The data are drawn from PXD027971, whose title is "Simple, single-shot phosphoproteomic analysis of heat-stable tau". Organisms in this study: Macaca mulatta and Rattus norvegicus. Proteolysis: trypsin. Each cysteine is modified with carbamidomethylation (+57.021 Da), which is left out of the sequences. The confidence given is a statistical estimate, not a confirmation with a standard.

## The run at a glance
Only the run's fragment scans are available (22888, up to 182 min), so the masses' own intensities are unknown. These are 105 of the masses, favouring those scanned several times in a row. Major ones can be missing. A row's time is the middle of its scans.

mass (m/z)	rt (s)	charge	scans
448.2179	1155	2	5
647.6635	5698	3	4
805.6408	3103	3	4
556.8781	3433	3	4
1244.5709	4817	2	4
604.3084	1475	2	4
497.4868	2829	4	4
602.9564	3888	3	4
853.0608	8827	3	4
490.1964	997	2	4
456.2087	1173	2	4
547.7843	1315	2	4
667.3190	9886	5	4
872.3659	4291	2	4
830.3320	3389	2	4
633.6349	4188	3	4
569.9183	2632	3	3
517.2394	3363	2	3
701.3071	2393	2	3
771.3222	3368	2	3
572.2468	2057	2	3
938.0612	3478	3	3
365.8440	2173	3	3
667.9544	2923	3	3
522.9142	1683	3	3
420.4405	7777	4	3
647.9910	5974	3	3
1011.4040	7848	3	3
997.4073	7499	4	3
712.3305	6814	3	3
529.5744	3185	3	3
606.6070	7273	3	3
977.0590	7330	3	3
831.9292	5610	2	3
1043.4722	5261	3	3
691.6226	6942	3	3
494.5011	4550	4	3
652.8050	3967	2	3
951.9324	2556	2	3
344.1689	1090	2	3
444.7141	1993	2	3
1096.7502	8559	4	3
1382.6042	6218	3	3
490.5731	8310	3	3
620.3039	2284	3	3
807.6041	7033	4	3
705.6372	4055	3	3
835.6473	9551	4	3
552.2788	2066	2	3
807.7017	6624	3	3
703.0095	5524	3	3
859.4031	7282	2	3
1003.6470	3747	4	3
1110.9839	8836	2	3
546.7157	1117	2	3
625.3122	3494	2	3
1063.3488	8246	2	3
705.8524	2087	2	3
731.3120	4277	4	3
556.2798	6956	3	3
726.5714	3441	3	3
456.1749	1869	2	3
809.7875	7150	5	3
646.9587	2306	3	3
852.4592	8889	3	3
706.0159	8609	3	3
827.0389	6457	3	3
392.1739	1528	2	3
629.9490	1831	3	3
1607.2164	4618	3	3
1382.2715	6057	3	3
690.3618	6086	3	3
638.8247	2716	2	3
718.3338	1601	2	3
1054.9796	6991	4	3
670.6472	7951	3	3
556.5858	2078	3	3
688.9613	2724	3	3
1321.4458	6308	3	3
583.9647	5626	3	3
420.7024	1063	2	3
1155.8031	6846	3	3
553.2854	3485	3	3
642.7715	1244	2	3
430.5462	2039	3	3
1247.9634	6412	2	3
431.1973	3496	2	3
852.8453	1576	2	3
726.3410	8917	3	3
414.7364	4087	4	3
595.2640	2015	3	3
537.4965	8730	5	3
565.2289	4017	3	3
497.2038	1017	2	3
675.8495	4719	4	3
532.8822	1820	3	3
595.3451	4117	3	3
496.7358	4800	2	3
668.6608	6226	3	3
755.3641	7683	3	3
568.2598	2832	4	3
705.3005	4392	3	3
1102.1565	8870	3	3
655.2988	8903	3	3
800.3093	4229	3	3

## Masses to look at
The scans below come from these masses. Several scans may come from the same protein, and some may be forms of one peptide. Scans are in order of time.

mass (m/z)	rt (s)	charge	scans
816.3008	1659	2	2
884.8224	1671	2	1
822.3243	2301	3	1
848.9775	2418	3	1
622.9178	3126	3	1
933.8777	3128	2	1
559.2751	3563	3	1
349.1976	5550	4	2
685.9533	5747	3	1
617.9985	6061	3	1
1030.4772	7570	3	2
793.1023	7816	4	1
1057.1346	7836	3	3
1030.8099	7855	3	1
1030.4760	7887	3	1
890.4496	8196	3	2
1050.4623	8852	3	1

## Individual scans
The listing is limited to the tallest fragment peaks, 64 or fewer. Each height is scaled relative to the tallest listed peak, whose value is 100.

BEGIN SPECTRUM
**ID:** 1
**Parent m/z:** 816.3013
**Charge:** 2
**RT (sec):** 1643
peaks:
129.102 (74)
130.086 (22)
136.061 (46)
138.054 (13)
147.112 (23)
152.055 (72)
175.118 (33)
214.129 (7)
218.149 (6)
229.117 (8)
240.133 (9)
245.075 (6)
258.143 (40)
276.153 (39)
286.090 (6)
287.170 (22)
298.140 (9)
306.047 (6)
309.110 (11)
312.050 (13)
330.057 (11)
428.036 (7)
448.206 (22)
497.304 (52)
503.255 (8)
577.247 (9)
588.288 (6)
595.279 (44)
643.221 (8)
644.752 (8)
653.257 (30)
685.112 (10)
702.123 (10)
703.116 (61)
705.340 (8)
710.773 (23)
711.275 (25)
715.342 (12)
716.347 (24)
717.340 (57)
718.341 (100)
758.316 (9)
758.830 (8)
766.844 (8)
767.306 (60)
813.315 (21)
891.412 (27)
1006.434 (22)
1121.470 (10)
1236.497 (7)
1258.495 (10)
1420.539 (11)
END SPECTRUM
Leading candidate: IDS[Phospho]DDDGEKEGDEK
Est. probability: 0.99
Protein: Protein IWS1 homolog (Iws1, Q3SWT4, Rattus norvegicus)
Ion assignments: y1-H2O+ = 129.102 | y1-NH3+ = 130.086 | y1+ = 147.112 | b2+ = 229.117 | y2-H2O+ = 258.143 | y2+ = 276.153 | b3-H3PO4+ = 298.140 | y4+ = 448.206 | y5+ = 577.247 | b6-H3PO4+ = 643.221 | y12-H3PO4++ = 653.257 | y6+ = 705.340 | y13-H3PO4++ = 710.773 | y13-H3PO4++ M+1 = 711.275 | precursor-H3PO4++ = 767.306 | y8+ = 891.412 | y9+ = 1006.434 | y10+ = 1121.470 | y11+ = 1236.497 | b12-H3PO4+ = 1258.495 | y13-H3PO4+ = 1420.539

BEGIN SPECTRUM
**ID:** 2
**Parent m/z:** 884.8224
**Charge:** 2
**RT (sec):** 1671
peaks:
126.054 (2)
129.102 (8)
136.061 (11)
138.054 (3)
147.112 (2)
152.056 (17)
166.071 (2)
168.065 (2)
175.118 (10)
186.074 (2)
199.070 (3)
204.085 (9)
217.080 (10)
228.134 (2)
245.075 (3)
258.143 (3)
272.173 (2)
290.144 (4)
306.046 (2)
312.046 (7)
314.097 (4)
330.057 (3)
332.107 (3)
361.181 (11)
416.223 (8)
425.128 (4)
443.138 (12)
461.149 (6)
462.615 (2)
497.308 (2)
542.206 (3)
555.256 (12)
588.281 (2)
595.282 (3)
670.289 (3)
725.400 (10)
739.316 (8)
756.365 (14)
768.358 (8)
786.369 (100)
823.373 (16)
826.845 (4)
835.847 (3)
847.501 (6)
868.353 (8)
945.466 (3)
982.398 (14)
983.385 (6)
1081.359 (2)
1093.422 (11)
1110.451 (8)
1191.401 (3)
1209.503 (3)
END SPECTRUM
Leading candidate: EDSEVQNES[Phospho]DGHADR selected as M+1
Est. probability: 0.98
Protein: Protein IWS1 homolog (Iws1, Q3SWT4, Rattus norvegicus)
Ion assignments: y1+ = 175.118 | a2+ = 217.080 | b2+ = 245.075 | y2+ = 290.144 | b3-H2O+ = 314.097 | b3+ = 332.107 | y3+ = 361.181 | b4-H2O+ = 443.138 | b4+ = 461.149 | b5-H2O+ = 542.206 | y5+ = 555.256 | y6+ = 670.289 | y8-H3PO4+ = 868.353 | y9-H3PO4+ = 982.398 | y10-H3PO4+ = 1110.451 | y10-NH3+ = 1191.401

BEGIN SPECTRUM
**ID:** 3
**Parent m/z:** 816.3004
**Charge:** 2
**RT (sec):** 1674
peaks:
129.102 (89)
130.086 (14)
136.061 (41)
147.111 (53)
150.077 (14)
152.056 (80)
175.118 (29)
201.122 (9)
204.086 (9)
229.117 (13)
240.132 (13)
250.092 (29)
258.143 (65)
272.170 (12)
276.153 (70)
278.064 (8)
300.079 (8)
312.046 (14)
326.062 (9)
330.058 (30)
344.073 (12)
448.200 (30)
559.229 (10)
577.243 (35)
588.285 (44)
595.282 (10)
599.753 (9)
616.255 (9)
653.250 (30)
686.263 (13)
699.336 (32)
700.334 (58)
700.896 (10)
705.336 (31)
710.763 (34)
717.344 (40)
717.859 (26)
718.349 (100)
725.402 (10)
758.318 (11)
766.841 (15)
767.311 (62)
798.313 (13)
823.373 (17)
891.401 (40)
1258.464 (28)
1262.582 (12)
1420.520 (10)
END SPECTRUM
Same precursor as scan 1. Recurring here: scan 1's b2+, y1+, y2+, y4+, y5+, y6+ and y8+.
Leading candidate: IDS[Phospho]DDDGEKEGDEK
Est. probability: 0.99
Protein: Protein IWS1 homolog (Iws1, Q3SWT4, Rattus norvegicus)
Ion assignments: y1-H2O+ = 129.102 | y1-NH3+ = 130.086 | y1+ = 147.111 | a2+ = 201.122 | b2+ = 229.117 | y2-H2O+ = 258.143 | y2+ = 276.153 | y4+ = 448.200 | y5-H2O+ = 559.229 | y5+ = 577.243 | y12-H3PO4++ = 653.250 | y6+ = 705.336 | y13-H3PO4++ = 710.763 | precursor-H3PO4++ = 767.311 | y8+ = 891.401 | b12-H3PO4+ = 1258.464 | y13-H3PO4+ = 1420.520

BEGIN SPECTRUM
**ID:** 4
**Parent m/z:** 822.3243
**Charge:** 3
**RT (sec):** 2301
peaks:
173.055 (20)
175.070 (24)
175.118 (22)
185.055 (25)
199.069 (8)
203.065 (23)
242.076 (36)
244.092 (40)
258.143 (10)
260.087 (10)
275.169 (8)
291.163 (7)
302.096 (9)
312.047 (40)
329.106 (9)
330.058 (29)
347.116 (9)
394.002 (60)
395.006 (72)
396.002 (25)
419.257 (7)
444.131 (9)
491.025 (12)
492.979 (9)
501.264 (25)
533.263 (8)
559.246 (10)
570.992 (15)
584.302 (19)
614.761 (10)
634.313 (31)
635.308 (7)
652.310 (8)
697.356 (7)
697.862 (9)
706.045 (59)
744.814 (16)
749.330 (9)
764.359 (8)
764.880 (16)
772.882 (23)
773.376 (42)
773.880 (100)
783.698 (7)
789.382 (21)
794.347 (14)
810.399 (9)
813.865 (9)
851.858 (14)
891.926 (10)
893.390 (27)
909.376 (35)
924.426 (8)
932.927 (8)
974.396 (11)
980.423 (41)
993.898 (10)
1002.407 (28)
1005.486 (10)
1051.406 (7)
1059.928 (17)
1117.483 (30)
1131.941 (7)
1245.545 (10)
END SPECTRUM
Leading candidate: DSGSDGEDDVNEQHSGSDTGSVDR
Est. probability: 0.99
Protein: Protein IWS1 homolog (Iws1, Q3SWT4, Rattus norvegicus)
Ion assignments: a2+ = 175.070 | y1+ = 175.118 | b2-H2O+ = 185.055 | b2+ = 203.065 | b3-H2O+ = 242.076 | b3+ = 260.087 | DGE internal = 302.096 | b4-H2O+ = 329.106 | b4+ = 347.116 | b5-H2O+ = 444.131 | y5+ = 533.263 | y11++ = 559.246 | y12-NH3++ = 614.761 | y6+ = 634.313 | y14++ = 744.814 | y7+ = 749.330 | y15++ = 794.347 | y16++ = 851.858 | y9+ = 893.390 | y17++ = 909.376 | y10+ = 980.423 | y19-NH3++ = 993.898 | y19++ = 1002.407 | y20-NH3++ = 1051.406 | y20++ = 1059.928 | y11+ = 1117.483 | y22++ = 1131.941 | y12+ = 1245.545

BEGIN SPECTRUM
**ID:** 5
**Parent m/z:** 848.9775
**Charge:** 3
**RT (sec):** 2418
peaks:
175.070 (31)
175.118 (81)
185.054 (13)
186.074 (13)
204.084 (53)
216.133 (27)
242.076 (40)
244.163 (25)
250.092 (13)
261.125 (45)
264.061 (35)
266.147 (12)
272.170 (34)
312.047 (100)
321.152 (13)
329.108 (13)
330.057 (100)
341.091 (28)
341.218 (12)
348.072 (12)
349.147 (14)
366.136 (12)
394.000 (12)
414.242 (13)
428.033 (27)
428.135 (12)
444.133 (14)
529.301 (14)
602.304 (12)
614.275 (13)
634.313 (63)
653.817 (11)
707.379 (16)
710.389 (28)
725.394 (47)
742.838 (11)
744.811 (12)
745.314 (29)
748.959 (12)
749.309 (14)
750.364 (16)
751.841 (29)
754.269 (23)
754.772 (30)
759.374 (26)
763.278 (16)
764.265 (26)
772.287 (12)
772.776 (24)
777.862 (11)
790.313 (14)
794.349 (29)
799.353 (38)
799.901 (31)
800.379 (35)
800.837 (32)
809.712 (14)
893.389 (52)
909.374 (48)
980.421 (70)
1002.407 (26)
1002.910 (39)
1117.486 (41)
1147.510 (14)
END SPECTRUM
Against scan 4, this peptide measures about 79.96 Da heavier. The peaks in common include scan 4's y6+, y9+, y10+, y11+, y14++, y15++, y17++ and y19++.
Leading candidate: DS[Phospho]GSDGEDDVNEQHSGSDTGSVDR
Est. probability: 0.75
Lower-ranked matches: DSGS[Phospho]DGEDDVNEQHSGSDTGSVDR - 0.25
Protein: Protein IWS1 homolog (Iws1, Q3SWT4, Rattus norvegicus)
Ion assignments for the first candidate: y1+ = 175.118 | b2-H3PO4+ = 185.054 | b3-H3PO4+ = 242.076 | b4-H3PO4+ = 329.108 | b5-H3PO4+ = 444.133 | y6+ = 634.313 | y14++ = 744.811 | y15++ = 794.349 | y9+ = 893.389 | y17++ = 909.374 | y10+ = 980.421 | y19++ = 1002.407 | y19++ M+1 = 1002.910 | y11+ = 1117.486

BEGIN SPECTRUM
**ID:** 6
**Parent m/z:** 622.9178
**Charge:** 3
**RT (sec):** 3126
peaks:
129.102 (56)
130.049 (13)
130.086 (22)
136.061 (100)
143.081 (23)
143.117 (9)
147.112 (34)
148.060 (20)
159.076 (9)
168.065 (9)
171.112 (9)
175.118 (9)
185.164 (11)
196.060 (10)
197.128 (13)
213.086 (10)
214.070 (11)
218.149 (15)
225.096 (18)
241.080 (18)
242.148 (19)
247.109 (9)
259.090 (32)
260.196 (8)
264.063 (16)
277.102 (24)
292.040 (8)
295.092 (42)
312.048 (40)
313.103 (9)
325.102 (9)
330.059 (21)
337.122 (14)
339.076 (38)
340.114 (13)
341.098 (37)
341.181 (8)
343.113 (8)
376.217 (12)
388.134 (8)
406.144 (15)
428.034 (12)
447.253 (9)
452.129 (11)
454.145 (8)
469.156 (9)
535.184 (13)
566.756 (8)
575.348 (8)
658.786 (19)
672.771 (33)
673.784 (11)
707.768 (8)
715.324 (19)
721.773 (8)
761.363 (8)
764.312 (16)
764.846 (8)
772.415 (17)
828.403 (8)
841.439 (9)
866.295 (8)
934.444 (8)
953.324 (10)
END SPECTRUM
Leading candidate: AAVLS[Phospho]DS[Phospho]EDEDKASAAK
Est. probability: 0.99
Protein: Protein IWS1 homolog (Iws1, Q3SWT4, Rattus norvegicus)
Ion assignments: y1-H2O+ = 129.102 | y1-NH3+ = 130.086 | b2+ = 143.081 | y1+ = 147.112 | y2+ = 218.149 | b3+ = 242.148 | y4+ = 376.217 | y5+ = 447.253 | y11-H3PO4++ = 566.756 | y6+ = 575.348 | y13-H3PO4++ = 707.768 | y14-H3PO4++ = 764.312 | y9+ = 934.444

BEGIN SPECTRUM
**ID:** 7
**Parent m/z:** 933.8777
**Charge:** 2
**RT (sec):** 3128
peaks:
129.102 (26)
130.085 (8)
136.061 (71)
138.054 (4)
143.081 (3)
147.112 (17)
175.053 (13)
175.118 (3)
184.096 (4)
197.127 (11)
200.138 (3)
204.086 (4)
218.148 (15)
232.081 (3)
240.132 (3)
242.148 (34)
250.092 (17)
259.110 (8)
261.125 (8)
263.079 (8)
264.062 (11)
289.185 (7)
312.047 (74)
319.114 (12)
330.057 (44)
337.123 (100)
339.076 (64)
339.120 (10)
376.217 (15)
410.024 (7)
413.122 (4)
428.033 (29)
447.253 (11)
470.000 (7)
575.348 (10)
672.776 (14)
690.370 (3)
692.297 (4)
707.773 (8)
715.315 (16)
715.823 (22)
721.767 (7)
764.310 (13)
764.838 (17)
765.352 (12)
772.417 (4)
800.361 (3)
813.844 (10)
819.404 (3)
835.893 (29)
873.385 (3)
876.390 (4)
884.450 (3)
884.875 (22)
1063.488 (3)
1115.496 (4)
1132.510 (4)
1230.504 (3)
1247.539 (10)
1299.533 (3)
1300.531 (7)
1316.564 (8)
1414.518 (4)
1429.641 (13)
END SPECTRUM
Same neutral mass as scan 6, at another charge and at about the same time. Shared peaks include scan 6's b2+, b3+, y1+, y2+, y4+, y5+ and y6+.
Leading candidate: AAVLS[Phospho]DS[Phospho]EDEDKASAAK
Est. probability: 0.99
Protein: Protein IWS1 homolog (Iws1, Q3SWT4, Rattus norvegicus)
Ion assignments: y1-H2O+ = 129.102 | y1-NH3+ = 130.085 | b2+ = 143.081 | y1+ = 147.112 | y2-H2O+ = 200.138 | y2+ = 218.148 | b3+ = 242.148 | y3+ = 289.185 | y4+ = 376.217 | y5+ = 447.253 | y6+ = 575.348 | y7+ = 690.370 | y13-H3PO4++ = 707.773 | y14-H3PO4++ = 764.310 | y15-H3PO4++ = 813.844 | precursor-H3PO4++ = 884.875 | y10+ = 1063.488 | y11-H3PO4+ = 1132.510 | y12-H3PO4+ = 1247.539 | y13-H3PO4+ = 1414.518

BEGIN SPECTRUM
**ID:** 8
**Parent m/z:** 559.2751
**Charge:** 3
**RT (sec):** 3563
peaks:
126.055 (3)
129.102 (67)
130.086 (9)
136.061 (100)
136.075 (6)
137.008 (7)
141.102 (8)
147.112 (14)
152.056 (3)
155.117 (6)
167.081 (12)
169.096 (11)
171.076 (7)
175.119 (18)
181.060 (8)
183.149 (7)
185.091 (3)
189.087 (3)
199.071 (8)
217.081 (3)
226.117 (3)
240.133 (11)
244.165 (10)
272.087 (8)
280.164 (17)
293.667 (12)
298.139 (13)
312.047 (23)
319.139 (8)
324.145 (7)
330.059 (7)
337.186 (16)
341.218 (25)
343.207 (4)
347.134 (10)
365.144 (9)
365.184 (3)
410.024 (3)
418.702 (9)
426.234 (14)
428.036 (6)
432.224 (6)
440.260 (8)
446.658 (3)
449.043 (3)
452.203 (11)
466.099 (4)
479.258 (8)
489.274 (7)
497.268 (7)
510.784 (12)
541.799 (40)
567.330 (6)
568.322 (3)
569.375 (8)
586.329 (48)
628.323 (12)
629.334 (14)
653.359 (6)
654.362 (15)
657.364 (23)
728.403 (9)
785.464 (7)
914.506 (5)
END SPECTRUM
Leading candidate: ESS[Phospho]PLPAEKAPTVNR
Est. probability: 0.90
Lower-ranked matches: ES[Phospho]SPLPAEKAPTVNR - 0.05
Protein: B-cell linker protein (Blnk, Q4KM52, Rattus norvegicus)
Ion assignments for the first candidate: y1+ = 175.119 | a2+ = 189.087 | b2-H2O+ = 199.071 | b2+ = 217.081 | y5++ = 293.667 | PAE internal = 298.139 | PAEK internal = 426.234 | y4+ = 489.274 | PAEKA internal = 497.268 | y10++ = 541.799 | y5-H2O+ = 568.322 | y5+ = 586.329 | y6+ = 657.364 | y7+ = 785.464 | y8+ = 914.506

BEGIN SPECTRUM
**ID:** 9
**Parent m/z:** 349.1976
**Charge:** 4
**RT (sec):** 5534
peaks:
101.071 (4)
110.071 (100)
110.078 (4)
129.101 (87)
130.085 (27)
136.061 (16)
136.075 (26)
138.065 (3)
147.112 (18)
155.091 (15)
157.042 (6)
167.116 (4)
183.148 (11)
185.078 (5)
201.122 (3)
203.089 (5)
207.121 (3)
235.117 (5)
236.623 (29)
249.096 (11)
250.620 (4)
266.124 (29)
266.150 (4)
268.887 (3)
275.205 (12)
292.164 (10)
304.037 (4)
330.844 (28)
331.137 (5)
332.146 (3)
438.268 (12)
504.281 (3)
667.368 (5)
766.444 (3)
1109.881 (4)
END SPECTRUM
Leading candidate: HQPHKVTQYKK
Est. probability: 0.99
Protein: Large ribosomal subunit protein eL42 (Rpl36a, P83883, Rattus norvegicus)
Ion assignments: imm Q = 101.071 | imm H = 110.071 | y1-H2O+ = 129.101 | y1-NH3+ = 130.085 | imm Y = 136.075 | y1+ = 147.112 | VT internal = 201.122 | PH-CO internal = 207.121 | PH internal = 235.117 | b2-NH3+ = 249.096 | b4++ = 250.620 | b2+ = 266.124 | y2+ = 275.205 | YK internal = 292.164 | y3+ = 438.268 | y5+ = 667.368 | y6+ = 766.444

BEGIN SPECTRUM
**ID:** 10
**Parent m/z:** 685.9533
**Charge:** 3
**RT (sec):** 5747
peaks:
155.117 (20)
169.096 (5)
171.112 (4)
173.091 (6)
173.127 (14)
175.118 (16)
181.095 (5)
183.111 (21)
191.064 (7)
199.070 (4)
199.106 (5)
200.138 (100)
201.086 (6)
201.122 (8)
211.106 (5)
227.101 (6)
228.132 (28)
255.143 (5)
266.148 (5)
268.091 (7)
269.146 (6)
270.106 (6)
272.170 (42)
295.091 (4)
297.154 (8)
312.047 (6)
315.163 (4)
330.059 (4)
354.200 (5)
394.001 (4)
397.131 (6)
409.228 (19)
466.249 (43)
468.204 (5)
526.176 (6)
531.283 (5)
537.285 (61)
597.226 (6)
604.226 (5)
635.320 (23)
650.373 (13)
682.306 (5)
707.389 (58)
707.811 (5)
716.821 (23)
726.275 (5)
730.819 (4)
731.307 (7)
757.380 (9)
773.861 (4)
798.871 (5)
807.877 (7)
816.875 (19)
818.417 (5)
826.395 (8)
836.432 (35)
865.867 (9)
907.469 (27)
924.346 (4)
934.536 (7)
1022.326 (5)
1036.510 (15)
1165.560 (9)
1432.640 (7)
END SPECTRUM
Leading candidate: NISLS[Phospho]S[Phospho]EEEAEGLAGHPR
Est. probability: 0.80
Lower-ranked matches: NIS[Phospho]LSS[Phospho]EEEAEGLAGHPR - 0.15
Protein: Rab-like protein 6 (Rabl6, A6JT87, Rattus norvegicus)
Ion assignments for the first candidate: GL internal = 171.112 | EA-CO internal = 173.091 | IS-CO internal = 173.127 | y1+ = 175.118 | IS-H2O internal = 183.111 | a2+ = 200.138 | EA internal = 201.086 | IS internal = 201.122 | b2-NH3+ = 211.106 | b2+ = 228.132 | y2-NH3+ = 255.143 | y5++ = 269.146 | y2+ = 272.170 | b3-H2O+ = 297.154 | b3+ = 315.163 | y7++ = 354.200 | y3+ = 409.228 | y4+ = 466.249 | y5+ = 537.285 | y6+ = 650.373 | y13-H3PO4++ = 682.306 | y7+ = 707.389 | y8-H2O+ = 818.417 | y8+ = 836.432 | y16-H3PO4++ = 865.867 | y9+ = 907.469 | y10+ = 1036.510 | y11+ = 1165.560

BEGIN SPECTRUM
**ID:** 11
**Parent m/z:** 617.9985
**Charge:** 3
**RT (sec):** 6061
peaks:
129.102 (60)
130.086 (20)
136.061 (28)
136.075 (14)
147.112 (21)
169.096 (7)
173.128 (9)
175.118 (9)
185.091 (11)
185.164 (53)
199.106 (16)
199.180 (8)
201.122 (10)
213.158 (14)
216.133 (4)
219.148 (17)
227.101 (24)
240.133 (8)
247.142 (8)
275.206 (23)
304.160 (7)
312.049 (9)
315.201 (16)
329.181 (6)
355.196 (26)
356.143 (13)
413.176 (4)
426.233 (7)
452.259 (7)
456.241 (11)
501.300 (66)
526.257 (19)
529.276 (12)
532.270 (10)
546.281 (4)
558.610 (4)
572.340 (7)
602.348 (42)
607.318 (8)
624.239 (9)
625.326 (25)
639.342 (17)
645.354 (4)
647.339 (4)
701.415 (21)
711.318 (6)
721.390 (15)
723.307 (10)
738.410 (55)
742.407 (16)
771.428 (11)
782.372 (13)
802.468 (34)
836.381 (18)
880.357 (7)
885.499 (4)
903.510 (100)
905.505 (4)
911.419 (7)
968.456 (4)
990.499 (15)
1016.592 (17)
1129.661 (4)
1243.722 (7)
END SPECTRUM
Leading candidate: VIS[Phospho]QTNLITTVTPEKK
Est. probability: 0.80
Lower-ranked matches: VISQT[Phospho]NLITTVTPEKK - 0.15
Protein: Type II brain 4.1 minor isoform (Q9JMB2, Rattus norvegicus)
Ion assignments for the first candidate: y1-H2O+ = 129.102 | y1-NH3+ = 130.086 | y1+ = 147.112 | TV-CO internal = 173.128 | a2+ = 185.164 | TP internal = 199.106 | TV internal = 201.122 | b2+ = 213.158 | PE internal = 227.101 | y2+ = 275.206 | TNL internal = 329.181 | PEK internal = 355.196 | y8++ = 452.259 | TPEK internal = 456.241 | y4+ = 501.300 | y5+ = 602.348 | b6-H3PO4+ = 625.326 | y6+ = 701.415 | b6+ = 723.307 | b7-H3PO4+ = 738.410 | y14-H3PO4++ = 771.428 | y7+ = 802.468 | b7+ = 836.381 | y8-H2O+ = 885.499 | y8+ = 903.510 | y9+ = 1016.592 | y11+ = 1243.722

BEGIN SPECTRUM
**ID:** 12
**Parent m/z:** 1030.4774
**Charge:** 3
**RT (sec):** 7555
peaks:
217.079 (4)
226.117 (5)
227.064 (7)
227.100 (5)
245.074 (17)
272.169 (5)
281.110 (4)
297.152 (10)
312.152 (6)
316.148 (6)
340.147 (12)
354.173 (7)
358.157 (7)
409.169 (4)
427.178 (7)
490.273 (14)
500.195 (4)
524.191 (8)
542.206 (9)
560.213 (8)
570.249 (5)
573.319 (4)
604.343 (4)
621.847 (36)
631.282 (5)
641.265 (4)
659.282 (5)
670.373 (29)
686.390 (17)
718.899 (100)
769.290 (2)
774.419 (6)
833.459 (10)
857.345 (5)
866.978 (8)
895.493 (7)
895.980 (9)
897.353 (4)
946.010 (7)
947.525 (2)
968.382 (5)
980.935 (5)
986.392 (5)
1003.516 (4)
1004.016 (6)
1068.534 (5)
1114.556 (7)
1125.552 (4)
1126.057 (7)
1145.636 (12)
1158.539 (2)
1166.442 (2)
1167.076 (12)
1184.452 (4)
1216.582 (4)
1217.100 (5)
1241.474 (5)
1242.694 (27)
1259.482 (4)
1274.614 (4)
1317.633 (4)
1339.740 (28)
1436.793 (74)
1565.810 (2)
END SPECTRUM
Leading candidate: EDLSDVT[Phospho]DEDTGPAQPPPPSKFPVPAFR
Est. probability: 0.99
Protein: Rab-like protein 6 (Rabl6, A6JT87, Rattus norvegicus)
Ion assignments: a2+ = 217.079 | QP internal = 226.117 | b2-H2O+ = 227.064 | b2+ = 245.074 | PAQ internal = 297.152 | DLS internal = 316.148 | b3-H2O+ = 340.147 | GPAQ internal = 354.173 | b3+ = 358.157 | b4-H2O+ = 427.178 | y4+ = 490.273 | b5-H2O+ = 542.206 | b5+ = 560.213 | y10++ = 573.319 | PPPPSK internal = 604.343 | y11++ = 621.847 | b6-H2O+ = 641.265 | b6+ = 659.282 | y12++ = 670.373 | y6+ = 686.390 | y13++ = 718.899 | y14-NH3++ = 774.419 | y7+ = 833.459 | b8-H3PO4+ = 857.345 | y16++ = 866.978 | y18++ = 946.010 | b9-H3PO4+ = 986.392 | y19++ = 1003.516 | y19++ M+1 = 1004.016 | y21++ = 1125.552 | y21++ M+1 = 1126.057 | y10+ = 1145.636 | y22-H3PO4++ = 1167.076 | y11+ = 1242.694 | b12-H3PO4+ = 1259.482 | y25-H3PO4++ = 1317.633 | y12+ = 1339.740 | y13+ = 1436.793

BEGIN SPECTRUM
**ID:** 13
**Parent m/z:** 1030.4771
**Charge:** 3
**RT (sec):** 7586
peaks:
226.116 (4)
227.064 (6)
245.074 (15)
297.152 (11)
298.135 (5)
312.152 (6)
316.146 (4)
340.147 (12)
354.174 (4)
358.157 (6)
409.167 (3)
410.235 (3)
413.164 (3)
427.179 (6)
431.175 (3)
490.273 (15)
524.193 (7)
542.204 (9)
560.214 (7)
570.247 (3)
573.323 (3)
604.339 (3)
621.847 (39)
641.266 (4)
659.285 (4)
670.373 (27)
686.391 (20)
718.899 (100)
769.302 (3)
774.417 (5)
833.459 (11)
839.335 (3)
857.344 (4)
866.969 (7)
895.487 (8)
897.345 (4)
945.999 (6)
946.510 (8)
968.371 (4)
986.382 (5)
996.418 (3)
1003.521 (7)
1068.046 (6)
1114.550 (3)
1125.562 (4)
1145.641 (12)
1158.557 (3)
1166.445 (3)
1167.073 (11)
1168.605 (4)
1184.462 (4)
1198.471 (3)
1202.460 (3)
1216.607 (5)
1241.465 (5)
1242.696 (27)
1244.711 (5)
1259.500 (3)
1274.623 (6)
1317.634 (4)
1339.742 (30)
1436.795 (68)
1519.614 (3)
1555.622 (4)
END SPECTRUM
Same precursor as scan 12. Recurring here: scan 12's y12+, y12++, y13+, y13++, y16++, y18++, y19++ and y21++.
Leading candidate: EDLSDVT[Phospho]DEDTGPAQPPPPSKFPVPAFR
Est. probability: 0.99
Protein: Rab-like protein 6 (Rabl6, A6JT87, Rattus norvegicus)
Ion assignments: QP internal = 226.116 | b2-H2O+ = 227.064 | b2+ = 245.074 | PAQ internal = 297.152 | DLS-H2O internal = 298.135 | DLS internal = 316.146 | b3-H2O+ = 340.147 | GPAQ internal = 354.174 | b3+ = 358.157 | PPSK internal = 410.235 | b4-H2O+ = 427.179 | DLSD internal = 431.175 | y4+ = 490.273 | b5-H2O+ = 542.204 | b5+ = 560.214 | y10++ = 573.323 | PPPPSK internal = 604.339 | y11++ = 621.847 | b6-H2O+ = 641.266 | b6+ = 659.285 | y12++ = 670.373 | y6+ = 686.391 | y13++ = 718.899 | y14-NH3++ = 774.417 | y7+ = 833.459 | b8-H3PO4+ = 857.344 | y16++ = 866.969 | y17++ = 895.487 | y18++ = 945.999 | b9-H3PO4+ = 986.382 | y19++ = 1003.521 | y20++ = 1068.046 | y21++ = 1125.562 | y10+ = 1145.641 | y22-H3PO4++ = 1167.073 | b11-H3PO4+ = 1202.460 | y23-H3PO4++ = 1216.607 | y11+ = 1242.696 | y25-H3PO4++ = 1317.634 | y12+ = 1339.742 | y13+ = 1436.795 | b15-H3PO4+ = 1555.622

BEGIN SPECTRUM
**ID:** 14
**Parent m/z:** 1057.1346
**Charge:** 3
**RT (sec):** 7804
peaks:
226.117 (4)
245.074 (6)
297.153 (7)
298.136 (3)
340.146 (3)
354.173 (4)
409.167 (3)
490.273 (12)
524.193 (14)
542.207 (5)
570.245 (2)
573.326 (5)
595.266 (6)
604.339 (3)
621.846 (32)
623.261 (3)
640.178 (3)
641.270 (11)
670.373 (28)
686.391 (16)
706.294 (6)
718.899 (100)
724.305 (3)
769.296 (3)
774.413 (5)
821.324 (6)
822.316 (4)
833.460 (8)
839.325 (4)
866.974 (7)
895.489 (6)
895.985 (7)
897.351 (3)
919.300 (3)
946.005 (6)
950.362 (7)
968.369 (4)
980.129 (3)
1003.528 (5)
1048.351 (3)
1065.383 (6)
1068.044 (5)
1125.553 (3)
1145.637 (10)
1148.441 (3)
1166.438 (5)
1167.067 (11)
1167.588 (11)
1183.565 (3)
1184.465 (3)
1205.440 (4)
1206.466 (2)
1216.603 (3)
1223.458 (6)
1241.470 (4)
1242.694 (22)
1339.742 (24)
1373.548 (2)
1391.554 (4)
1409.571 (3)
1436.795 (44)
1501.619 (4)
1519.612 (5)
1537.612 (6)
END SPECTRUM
Against scan 12, the neutral mass is about 79.97 Da heavier. The peaks in common include that scan's y12+, y12++, y13+, y13++, y16++, y18++, y19++ and y21++. Moved by the same mass: that scan's b5+ to 640.178.
Leading candidate: EDLS[Phospho]DVT[Phospho]DEDTGPAQPPPPSKFPVPAFR
Est. probability: 0.99
Protein: Rab-like protein 6 (Rabl6, A6JT87, Rattus norvegicus)
Ion assignments: QP internal = 226.117 | b2+ = 245.074 | PAQ internal = 297.153 | b3-H2O+ = 340.146 | GPAQ internal = 354.173 | y4+ = 490.273 | b5-H3PO4+ = 542.207 | y10++ = 573.326 | PPPPSK internal = 604.339 | y11++ = 621.846 | b5+ = 640.178 | b6-H3PO4+ = 641.270 | y12++ = 670.373 | y6+ = 686.391 | y13++ = 718.899 | y14-NH3++ = 774.413 | y7+ = 833.460 | y16++ = 866.974 | y17++ = 895.489 | y17++ M+1 = 895.985 | y18++ = 946.005 | y19++ = 1003.528 | y20++ = 1068.044 | y21++ = 1125.553 | y10+ = 1145.637 | y22-H3PO4++ = 1167.067 | y23-H3PO4++ = 1216.603 | y11+ = 1242.694 | y12+ = 1339.742 | y13+ = 1436.795

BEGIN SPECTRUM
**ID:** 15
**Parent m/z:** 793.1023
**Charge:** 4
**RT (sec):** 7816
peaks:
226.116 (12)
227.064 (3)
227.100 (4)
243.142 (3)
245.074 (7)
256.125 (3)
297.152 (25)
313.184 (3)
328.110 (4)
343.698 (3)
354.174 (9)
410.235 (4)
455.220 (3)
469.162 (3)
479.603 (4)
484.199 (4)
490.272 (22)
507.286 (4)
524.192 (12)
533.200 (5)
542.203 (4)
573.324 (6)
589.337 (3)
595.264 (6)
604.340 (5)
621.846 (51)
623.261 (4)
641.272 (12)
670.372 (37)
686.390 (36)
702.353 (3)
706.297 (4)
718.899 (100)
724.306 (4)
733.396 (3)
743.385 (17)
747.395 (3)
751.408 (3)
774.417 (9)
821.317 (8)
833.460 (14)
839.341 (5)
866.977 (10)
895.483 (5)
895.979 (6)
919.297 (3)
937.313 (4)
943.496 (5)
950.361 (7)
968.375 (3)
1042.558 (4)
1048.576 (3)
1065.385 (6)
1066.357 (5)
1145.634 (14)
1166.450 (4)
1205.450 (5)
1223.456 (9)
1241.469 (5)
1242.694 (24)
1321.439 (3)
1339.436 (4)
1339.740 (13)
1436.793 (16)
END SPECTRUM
The same neutral mass as scan 14, in a different charge state and at about the same time. Shared peaks include that scan's y11+, y11++, y12+, y12++, y13+, y13++, y16++ and y17++.
Leading candidate: EDLS[Phospho]DVT[Phospho]DEDTGPAQPPPPSKFPVPAFR
Est. probability: 0.75
Lower-ranked matches: EDLS[Phospho]DVTDEDT[Phospho]GPAQPPPPSKFPVPAFR - 0.20
Protein: Rab-like protein 6 (Rabl6, A6JT87, Rattus norvegicus)
Ion assignments for the first candidate: QP internal = 226.116 | b2-H2O+ = 227.064 | b2+ = 245.074 | TGP internal = 256.125 | PAQ internal = 297.152 | PSK internal = 313.184 | y6++ = 343.698 | GPAQ internal = 354.174 | PPSK internal = 410.235 | y13+++ = 479.603 | y4+ = 490.272 | PPPSK internal = 507.286 | b5-H3PO4+ = 542.203 | y10++ = 573.324 | y5+ = 589.337 | PPPPSK internal = 604.340 | y11++ = 621.846 | b6-H3PO4+ = 641.272 | y12++ = 670.372 | y6+ = 686.390 | y13++ = 718.899 | y14-NH3++ = 774.417 | y7+ = 833.460 | y16++ = 866.977 | y17++ = 895.483 | y17++ M+1 = 895.979 | b8-H3PO4+ = 937.313 | y9+ = 1048.576 | b9-H3PO4+ = 1066.357 | y10+ = 1145.634 | y11+ = 1242.694 | b12-H3PO4+ = 1339.436 | y12+ = 1339.740 | y13+ = 1436.793

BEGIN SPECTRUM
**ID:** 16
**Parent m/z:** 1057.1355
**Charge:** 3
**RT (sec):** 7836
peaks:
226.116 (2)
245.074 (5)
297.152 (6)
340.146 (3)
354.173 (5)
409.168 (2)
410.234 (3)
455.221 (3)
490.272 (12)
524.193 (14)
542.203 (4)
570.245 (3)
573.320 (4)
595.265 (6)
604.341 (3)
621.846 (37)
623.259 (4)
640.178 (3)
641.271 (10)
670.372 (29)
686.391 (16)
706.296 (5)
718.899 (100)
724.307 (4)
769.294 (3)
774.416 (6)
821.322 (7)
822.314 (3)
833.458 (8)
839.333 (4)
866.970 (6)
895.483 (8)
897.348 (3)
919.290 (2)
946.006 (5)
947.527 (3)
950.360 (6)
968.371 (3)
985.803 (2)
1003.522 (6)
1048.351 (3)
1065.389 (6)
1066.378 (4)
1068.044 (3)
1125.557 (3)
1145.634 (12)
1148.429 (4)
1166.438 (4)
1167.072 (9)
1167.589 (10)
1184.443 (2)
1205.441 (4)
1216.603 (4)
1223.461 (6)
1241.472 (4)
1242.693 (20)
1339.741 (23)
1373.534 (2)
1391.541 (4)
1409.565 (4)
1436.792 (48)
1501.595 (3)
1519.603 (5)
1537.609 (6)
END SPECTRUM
The same precursor as scan 14. Shared peaks include that scan's y13+, y13++, y16++, y17++, y18++, y19++, y20++ and y21++.
Leading candidate: EDLS[Phospho]DVT[Phospho]DEDTGPAQPPPPSKFPVPAFR
Est. probability: 0.99
Protein: Rab-like protein 6 (Rabl6, A6JT87, Rattus norvegicus)
Ion assignments: QP internal = 226.116 | b2+ = 245.074 | PAQ internal = 297.152 | b3-H2O+ = 340.146 | GPAQ internal = 354.173 | PPSK internal = 410.234 | y4+ = 490.272 | b5-H3PO4+ = 542.203 | y10++ = 573.320 | PPPPSK internal = 604.341 | y11++ = 621.846 | b5+ = 640.178 | b6-H3PO4+ = 641.271 | y12++ = 670.372 | y6+ = 686.391 | y13++ = 718.899 | y14-NH3++ = 774.416 | y7+ = 833.458 | y16++ = 866.970 | y17++ = 895.483 | y18++ = 946.006 | y19++ = 1003.522 | y20++ = 1068.044 | y21++ = 1125.557 | y10+ = 1145.634 | y22-H3PO4++ = 1167.072 | y23-H3PO4++ = 1216.603 | y11+ = 1242.693 | y12+ = 1339.741 | y13+ = 1436.792

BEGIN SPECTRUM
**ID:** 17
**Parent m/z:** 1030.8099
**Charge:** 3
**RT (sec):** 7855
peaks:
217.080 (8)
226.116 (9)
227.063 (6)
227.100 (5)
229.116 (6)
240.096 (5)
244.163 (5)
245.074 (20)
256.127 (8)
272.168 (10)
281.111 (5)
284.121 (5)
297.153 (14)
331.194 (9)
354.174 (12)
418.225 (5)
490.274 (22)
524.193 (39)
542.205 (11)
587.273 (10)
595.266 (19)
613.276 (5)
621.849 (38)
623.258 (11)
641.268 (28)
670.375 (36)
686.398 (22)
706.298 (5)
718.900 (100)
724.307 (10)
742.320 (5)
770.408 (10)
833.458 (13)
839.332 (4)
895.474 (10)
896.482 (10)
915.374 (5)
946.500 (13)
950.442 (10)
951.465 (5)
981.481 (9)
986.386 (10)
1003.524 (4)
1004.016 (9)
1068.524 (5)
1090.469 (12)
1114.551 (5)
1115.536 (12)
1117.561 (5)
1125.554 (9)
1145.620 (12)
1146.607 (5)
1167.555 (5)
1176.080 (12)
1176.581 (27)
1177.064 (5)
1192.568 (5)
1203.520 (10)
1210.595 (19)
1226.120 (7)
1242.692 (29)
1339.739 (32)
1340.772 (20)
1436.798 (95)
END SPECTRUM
Leading candidate: EDLS[Phospho]DVTDEDTGPAQPPPPSKFPVPAFR selected as M+1
Est. probability: 0.85
Lower-ranked matches: EDLS[Phospho]DVTDEDTGPAQ[Deamidated]PPPPSKFPVPAFR - 0.05
Protein: Rab-like protein 6 (Rabl6, A6JT87, Rattus norvegicus)
Ion assignments for the first candidate: a2+ = 217.080 | QP internal = 226.116 | b2-H2O+ = 227.063 | DL internal = 229.116 | b2+ = 245.074 | TGP internal = 256.127 | PAQ internal = 297.153 | GPAQ internal = 354.174 | y4+ = 490.274 | b5-H3PO4+ = 542.205 | y11++ = 621.849 | b6-H3PO4+ = 641.268 | y12++ = 670.375 | y6+ = 686.398 | y13++ = 718.900 | b7-H3PO4+ = 742.320 | y7+ = 833.458 | y17++ = 895.474 | b9-H3PO4+ = 986.386 | y19++ = 1003.524 | y21++ = 1125.554 | y22-NH3++ = 1167.555 | y22++ = 1176.080 | y22++ M+1 = 1176.581 | y11+ = 1242.692 | y12+ = 1339.739 | y13+ = 1436.798

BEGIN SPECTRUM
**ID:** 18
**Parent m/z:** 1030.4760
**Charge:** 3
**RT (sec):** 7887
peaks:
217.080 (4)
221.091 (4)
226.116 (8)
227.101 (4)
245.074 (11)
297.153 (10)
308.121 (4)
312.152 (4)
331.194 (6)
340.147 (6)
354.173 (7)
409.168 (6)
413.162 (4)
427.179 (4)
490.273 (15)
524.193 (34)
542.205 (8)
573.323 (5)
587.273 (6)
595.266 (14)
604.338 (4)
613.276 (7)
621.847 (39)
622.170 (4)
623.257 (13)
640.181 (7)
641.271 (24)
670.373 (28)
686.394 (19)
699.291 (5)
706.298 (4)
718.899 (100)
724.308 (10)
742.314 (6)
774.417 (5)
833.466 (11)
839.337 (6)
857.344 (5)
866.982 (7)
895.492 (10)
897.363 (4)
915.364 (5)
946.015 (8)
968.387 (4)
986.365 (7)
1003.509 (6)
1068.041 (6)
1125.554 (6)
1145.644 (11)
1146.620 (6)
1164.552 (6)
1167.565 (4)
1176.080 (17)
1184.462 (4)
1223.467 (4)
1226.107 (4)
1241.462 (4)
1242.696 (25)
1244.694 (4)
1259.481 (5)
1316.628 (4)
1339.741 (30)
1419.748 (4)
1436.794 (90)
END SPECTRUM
Same precursor as scan 13, but 5 min later. A modification may sit on another residue here, which would move the fragments between the two sites. Recurring here: scan 13's y13+, y13++, y16++, y17++, y18++, y19++, y20++ and y21++.
Leading candidate: EDLS[Phospho]DVTDEDTGPAQPPPPSKFPVPAFR
Est. probability: 0.99
Protein: Rab-like protein 6 (Rabl6, A6JT87, Rattus norvegicus)
Ion assignments: a2+ = 217.080 | QP internal = 226.116 | b2+ = 245.074 | PAQ internal = 297.153 | b3-H2O+ = 340.147 | GPAQ internal = 354.173 | b4-H3PO4+ = 427.179 | y4+ = 490.273 | b5-H3PO4+ = 542.205 | y10++ = 573.323 | PPPPSK internal = 604.338 | y11++ = 621.847 | b5-H2O+ = 622.170 | b5+ = 640.181 | b6-H3PO4+ = 641.271 | y12++ = 670.373 | y6+ = 686.394 | y13++ = 718.899 | b7-H3PO4+ = 742.314 | y14-NH3++ = 774.417 | y7+ = 833.466 | b8-H3PO4+ = 857.344 | y16++ = 866.982 | y17++ = 895.492 | y18++ = 946.015 | y19++ = 1003.509 | y20++ = 1068.041 | y21++ = 1125.554 | y10+ = 1145.644 | y22-NH3++ = 1167.565 | y22++ = 1176.080 | y11+ = 1242.696 | b12-H3PO4+ = 1259.481 | y12+ = 1339.741 | y13-NH3+ = 1419.748 | y13+ = 1436.794

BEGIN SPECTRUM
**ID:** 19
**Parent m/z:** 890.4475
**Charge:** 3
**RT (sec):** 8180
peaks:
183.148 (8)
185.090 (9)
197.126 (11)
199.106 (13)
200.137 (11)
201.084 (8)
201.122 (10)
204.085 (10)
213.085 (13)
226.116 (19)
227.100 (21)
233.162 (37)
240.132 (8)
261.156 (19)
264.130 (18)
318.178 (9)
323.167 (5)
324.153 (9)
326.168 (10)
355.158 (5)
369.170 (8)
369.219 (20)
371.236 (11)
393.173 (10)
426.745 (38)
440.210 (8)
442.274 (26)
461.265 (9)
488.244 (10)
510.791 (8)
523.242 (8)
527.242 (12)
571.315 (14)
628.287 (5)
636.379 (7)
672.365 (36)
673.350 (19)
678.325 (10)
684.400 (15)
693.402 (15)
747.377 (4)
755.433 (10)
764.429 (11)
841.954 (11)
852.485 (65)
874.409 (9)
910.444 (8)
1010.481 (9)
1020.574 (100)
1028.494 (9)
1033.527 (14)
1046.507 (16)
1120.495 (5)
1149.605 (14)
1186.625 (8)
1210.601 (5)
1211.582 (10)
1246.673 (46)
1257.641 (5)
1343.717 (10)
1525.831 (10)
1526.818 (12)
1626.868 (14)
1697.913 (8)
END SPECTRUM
Leading candidate: LFGTSPAAEATIS[Phospho]PPEPAPALEAPVR
Est. probability: 0.98
Protein: Rab-like protein 6 (Rabl6, A6JT87, Rattus norvegicus)
Ion assignments: SP internal = 185.090 | PV internal = 197.126 | PE-CO internal = 199.106 | AE internal = 201.084 | PE internal = 227.100 | a2+ = 233.162 | PAA internal = 240.132 | b2+ = 261.156 | b3+ = 318.178 | PPE internal = 324.153 | PAAE internal = 369.170 | y7-H2O++ = 369.219 | y3+ = 371.236 | FGTS internal = 393.173 | y8++ = 426.745 | PAAEA internal = 440.210 | y4+ = 442.274 | b5-H2O+ = 488.244 | y10++ = 510.791 | y5+ = 571.315 | y13++ = 672.365 | y6+ = 684.400 | y7+ = 755.433 | y8+ = 852.485 | y10+ = 1020.574 | b11-H2O+ = 1028.494 | b11+ = 1046.507 | y11+ = 1149.605 | y12+ = 1246.673 | y13+ = 1343.717 | y15-H3PO4+ = 1525.831 | y16-H3PO4+ = 1626.868 | y17-H3PO4+ = 1697.913

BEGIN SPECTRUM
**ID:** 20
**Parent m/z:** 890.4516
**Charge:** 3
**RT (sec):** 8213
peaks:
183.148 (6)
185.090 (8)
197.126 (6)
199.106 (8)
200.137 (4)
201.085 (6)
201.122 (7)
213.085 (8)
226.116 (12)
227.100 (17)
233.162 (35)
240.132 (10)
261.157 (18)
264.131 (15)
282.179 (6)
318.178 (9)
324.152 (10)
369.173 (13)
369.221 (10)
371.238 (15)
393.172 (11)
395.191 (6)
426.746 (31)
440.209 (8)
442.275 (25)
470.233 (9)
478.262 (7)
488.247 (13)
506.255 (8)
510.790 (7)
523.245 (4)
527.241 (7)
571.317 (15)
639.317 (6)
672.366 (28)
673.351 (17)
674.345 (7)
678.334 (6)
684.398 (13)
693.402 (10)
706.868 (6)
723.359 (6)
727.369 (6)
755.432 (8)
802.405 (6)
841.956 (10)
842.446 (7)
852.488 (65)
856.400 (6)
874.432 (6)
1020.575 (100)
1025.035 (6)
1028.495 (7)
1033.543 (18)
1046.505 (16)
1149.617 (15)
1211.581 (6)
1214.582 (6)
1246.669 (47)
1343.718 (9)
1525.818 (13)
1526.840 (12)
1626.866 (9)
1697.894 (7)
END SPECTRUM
The same precursor as scan 19. Shared peaks include scan 19's y8+, y8++, y10+, y10++, y11+, y12+, y13+ and y13++.
Leading candidate: LFGTSPAAEATIS[Phospho]PPEPAPALEAPVR
Est. probability: 0.90
Protein: Rab-like protein 6 (Rabl6, A6JT87, Rattus norvegicus)
Ion assignments: SP internal = 185.090 | PV internal = 197.126 | PE-CO internal = 199.106 | AE internal = 201.085 | PE internal = 227.100 | a2+ = 233.162 | PAA internal = 240.132 | b2+ = 261.157 | PAL internal = 282.179 | b3+ = 318.178 | PPE internal = 324.152 | PAAE internal = 369.173 | y7-H2O++ = 369.221 | y3+ = 371.238 | FGTS internal = 393.172 | PEPA internal = 395.191 | y8++ = 426.746 | PAAEA internal = 440.209 | y4+ = 442.275 | a5+ = 478.262 | b5-H2O+ = 488.247 | b5+ = 506.255 | y10++ = 510.790 | y5+ = 571.317 | y13++ = 672.366 | b7+ = 674.345 | y6+ = 684.398 | y14-H3PO4++ = 706.868 | b8-H2O+ = 727.369 | y7+ = 755.432 | y8+ = 852.488 | b9+ = 874.432 | y10+ = 1020.575 | b11-H2O+ = 1028.495 | y21-H3PO4++ = 1033.543 | b11+ = 1046.505 | y11+ = 1149.617 | y12+ = 1246.669 | y13+ = 1343.718 | y15-H3PO4+ = 1525.818 | y16-H3PO4+ = 1626.866 | y17-H3PO4+ = 1697.894

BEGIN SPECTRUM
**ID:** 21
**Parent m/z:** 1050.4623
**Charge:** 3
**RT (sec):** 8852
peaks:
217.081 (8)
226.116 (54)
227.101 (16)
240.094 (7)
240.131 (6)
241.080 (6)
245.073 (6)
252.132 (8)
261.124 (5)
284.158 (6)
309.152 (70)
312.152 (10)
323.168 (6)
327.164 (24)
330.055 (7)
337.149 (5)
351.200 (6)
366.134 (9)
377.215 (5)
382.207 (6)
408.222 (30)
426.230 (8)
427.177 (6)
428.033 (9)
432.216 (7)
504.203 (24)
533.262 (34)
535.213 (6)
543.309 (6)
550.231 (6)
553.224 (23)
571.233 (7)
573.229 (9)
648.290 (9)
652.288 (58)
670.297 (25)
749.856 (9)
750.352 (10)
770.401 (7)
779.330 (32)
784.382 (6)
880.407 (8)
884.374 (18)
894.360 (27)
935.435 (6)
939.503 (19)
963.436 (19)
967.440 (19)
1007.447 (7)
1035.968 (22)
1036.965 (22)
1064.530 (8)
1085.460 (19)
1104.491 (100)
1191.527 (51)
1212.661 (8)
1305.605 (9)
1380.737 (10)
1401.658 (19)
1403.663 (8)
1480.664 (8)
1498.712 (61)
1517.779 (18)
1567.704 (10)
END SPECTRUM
Leading candidate: DEPQTVPDVPSFGDS[Phospho]PPLSPIDMDTQER
Est. probability: 0.70
Lower-ranked matches: DEPQTVPDVPS[Phospho]FGDSPPLSPIDMDTQER - 0.30
Protein: Transcription factor JunD (Jund, P52909, Rattus norvegicus)
Ion assignments for the first candidate: a2+ = 217.081 | PQ internal = 226.116 | EP internal = 227.101 | b2+ = 245.073 | VPS internal = 284.158 | PQT-H2O internal = 309.152 | VPD internal = 312.152 | PQT internal = 327.164 | PQTV internal = 426.230 | y3+ = 432.216 | PSFGD internal = 504.203 | y4+ = 533.262 | b5-H2O+ = 553.224 | b5+ = 571.233 | y5+ = 648.290 | b6-H2O+ = 652.288 | b6+ = 670.297 | y13++ = 749.856 | y13++ M+1 = 750.352 | y6+ = 779.330 | y14-H3PO4++ = 784.382 | y7+ = 894.360 | b9-H2O+ = 963.436 | y8+ = 1007.447 | y19-H3PO4++ = 1035.968 | y9+ = 1104.491 | y10+ = 1191.527 | y12+ = 1401.658 | y13+ = 1498.712 | y14-H3PO4+ = 1567.704

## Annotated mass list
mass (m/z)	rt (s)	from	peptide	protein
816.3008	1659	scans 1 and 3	IDS[Phospho]DDDGEKEGDEK	Iws1
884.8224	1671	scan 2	EDSEVQNES[Phospho]DGHADR selected as M+1	Iws1
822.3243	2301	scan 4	DSGSDGEDDVNEQHSGSDTGSVDR	Iws1
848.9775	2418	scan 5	DS[Phospho]GSDGEDDVNEQHSGSDTGSVDR (site uncertain)	Iws1
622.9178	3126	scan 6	AAVLS[Phospho]DS[Phospho]EDEDKASAAK	Iws1
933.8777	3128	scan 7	AAVLS[Phospho]DS[Phospho]EDEDKASAAK	Iws1
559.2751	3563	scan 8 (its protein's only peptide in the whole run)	ESS[Phospho]PLPAEKAPTVNR (site uncertain)	Blnk (rests on one peptide)
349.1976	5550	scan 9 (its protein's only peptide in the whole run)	HQPHKVTQYKK	Rpl36a (rests on one peptide)
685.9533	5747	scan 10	NISLS[Phospho]S[Phospho]EEEAEGLAGHPR (site uncertain)	Rabl6
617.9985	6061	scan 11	VIS[Phospho]QTNLITTVTPEKK (site uncertain)	Type II brain 4.1 minor isoform (Q9JMB2)
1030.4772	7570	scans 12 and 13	EDLSDVT[Phospho]DEDTGPAQPPPPSKFPVPAFR	Rabl6
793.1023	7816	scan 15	EDLS[Phospho]DVT[Phospho]DEDTGPAQPPPPSKFPVPAFR (site uncertain)	Rabl6
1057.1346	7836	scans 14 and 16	EDLS[Phospho]DVT[Phospho]DEDTGPAQPPPPSKFPVPAFR	Rabl6
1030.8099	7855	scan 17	EDLS[Phospho]DVTDEDTGPAQPPPPSKFPVPAFR selected as M+1	Rabl6
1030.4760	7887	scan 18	EDLS[Phospho]DVTDEDTGPAQPPPPSKFPVPAFR	Rabl6
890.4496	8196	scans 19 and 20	LFGTSPAAEATIS[Phospho]PPEPAPALEAPVR	Rabl6
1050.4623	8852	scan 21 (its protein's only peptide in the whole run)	DEPQTVPDVPSFGDS[Phospho]PPLSPIDMDTQER (site uncertain)	Jund (rests on one peptide)

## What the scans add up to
- Scans 1, 2, 3, 4, 5, 6 and 7: 4 peptides of Protein IWS1 homolog (Iws1, Q3SWT4, Rattus norvegicus). These scans cover residues 24-47, 287-301, 319-332 and 338-354 of its 764 residues.
- Scans 10, 12, 13, 14, 15, 16, 17, 18, 19 and 20: 3 peptides of Rab-like protein 6 (Rabl6, A6JT87, Rattus norvegicus). These scans cover residues 365-390, 470-487 and 596-623 of its 731 residues.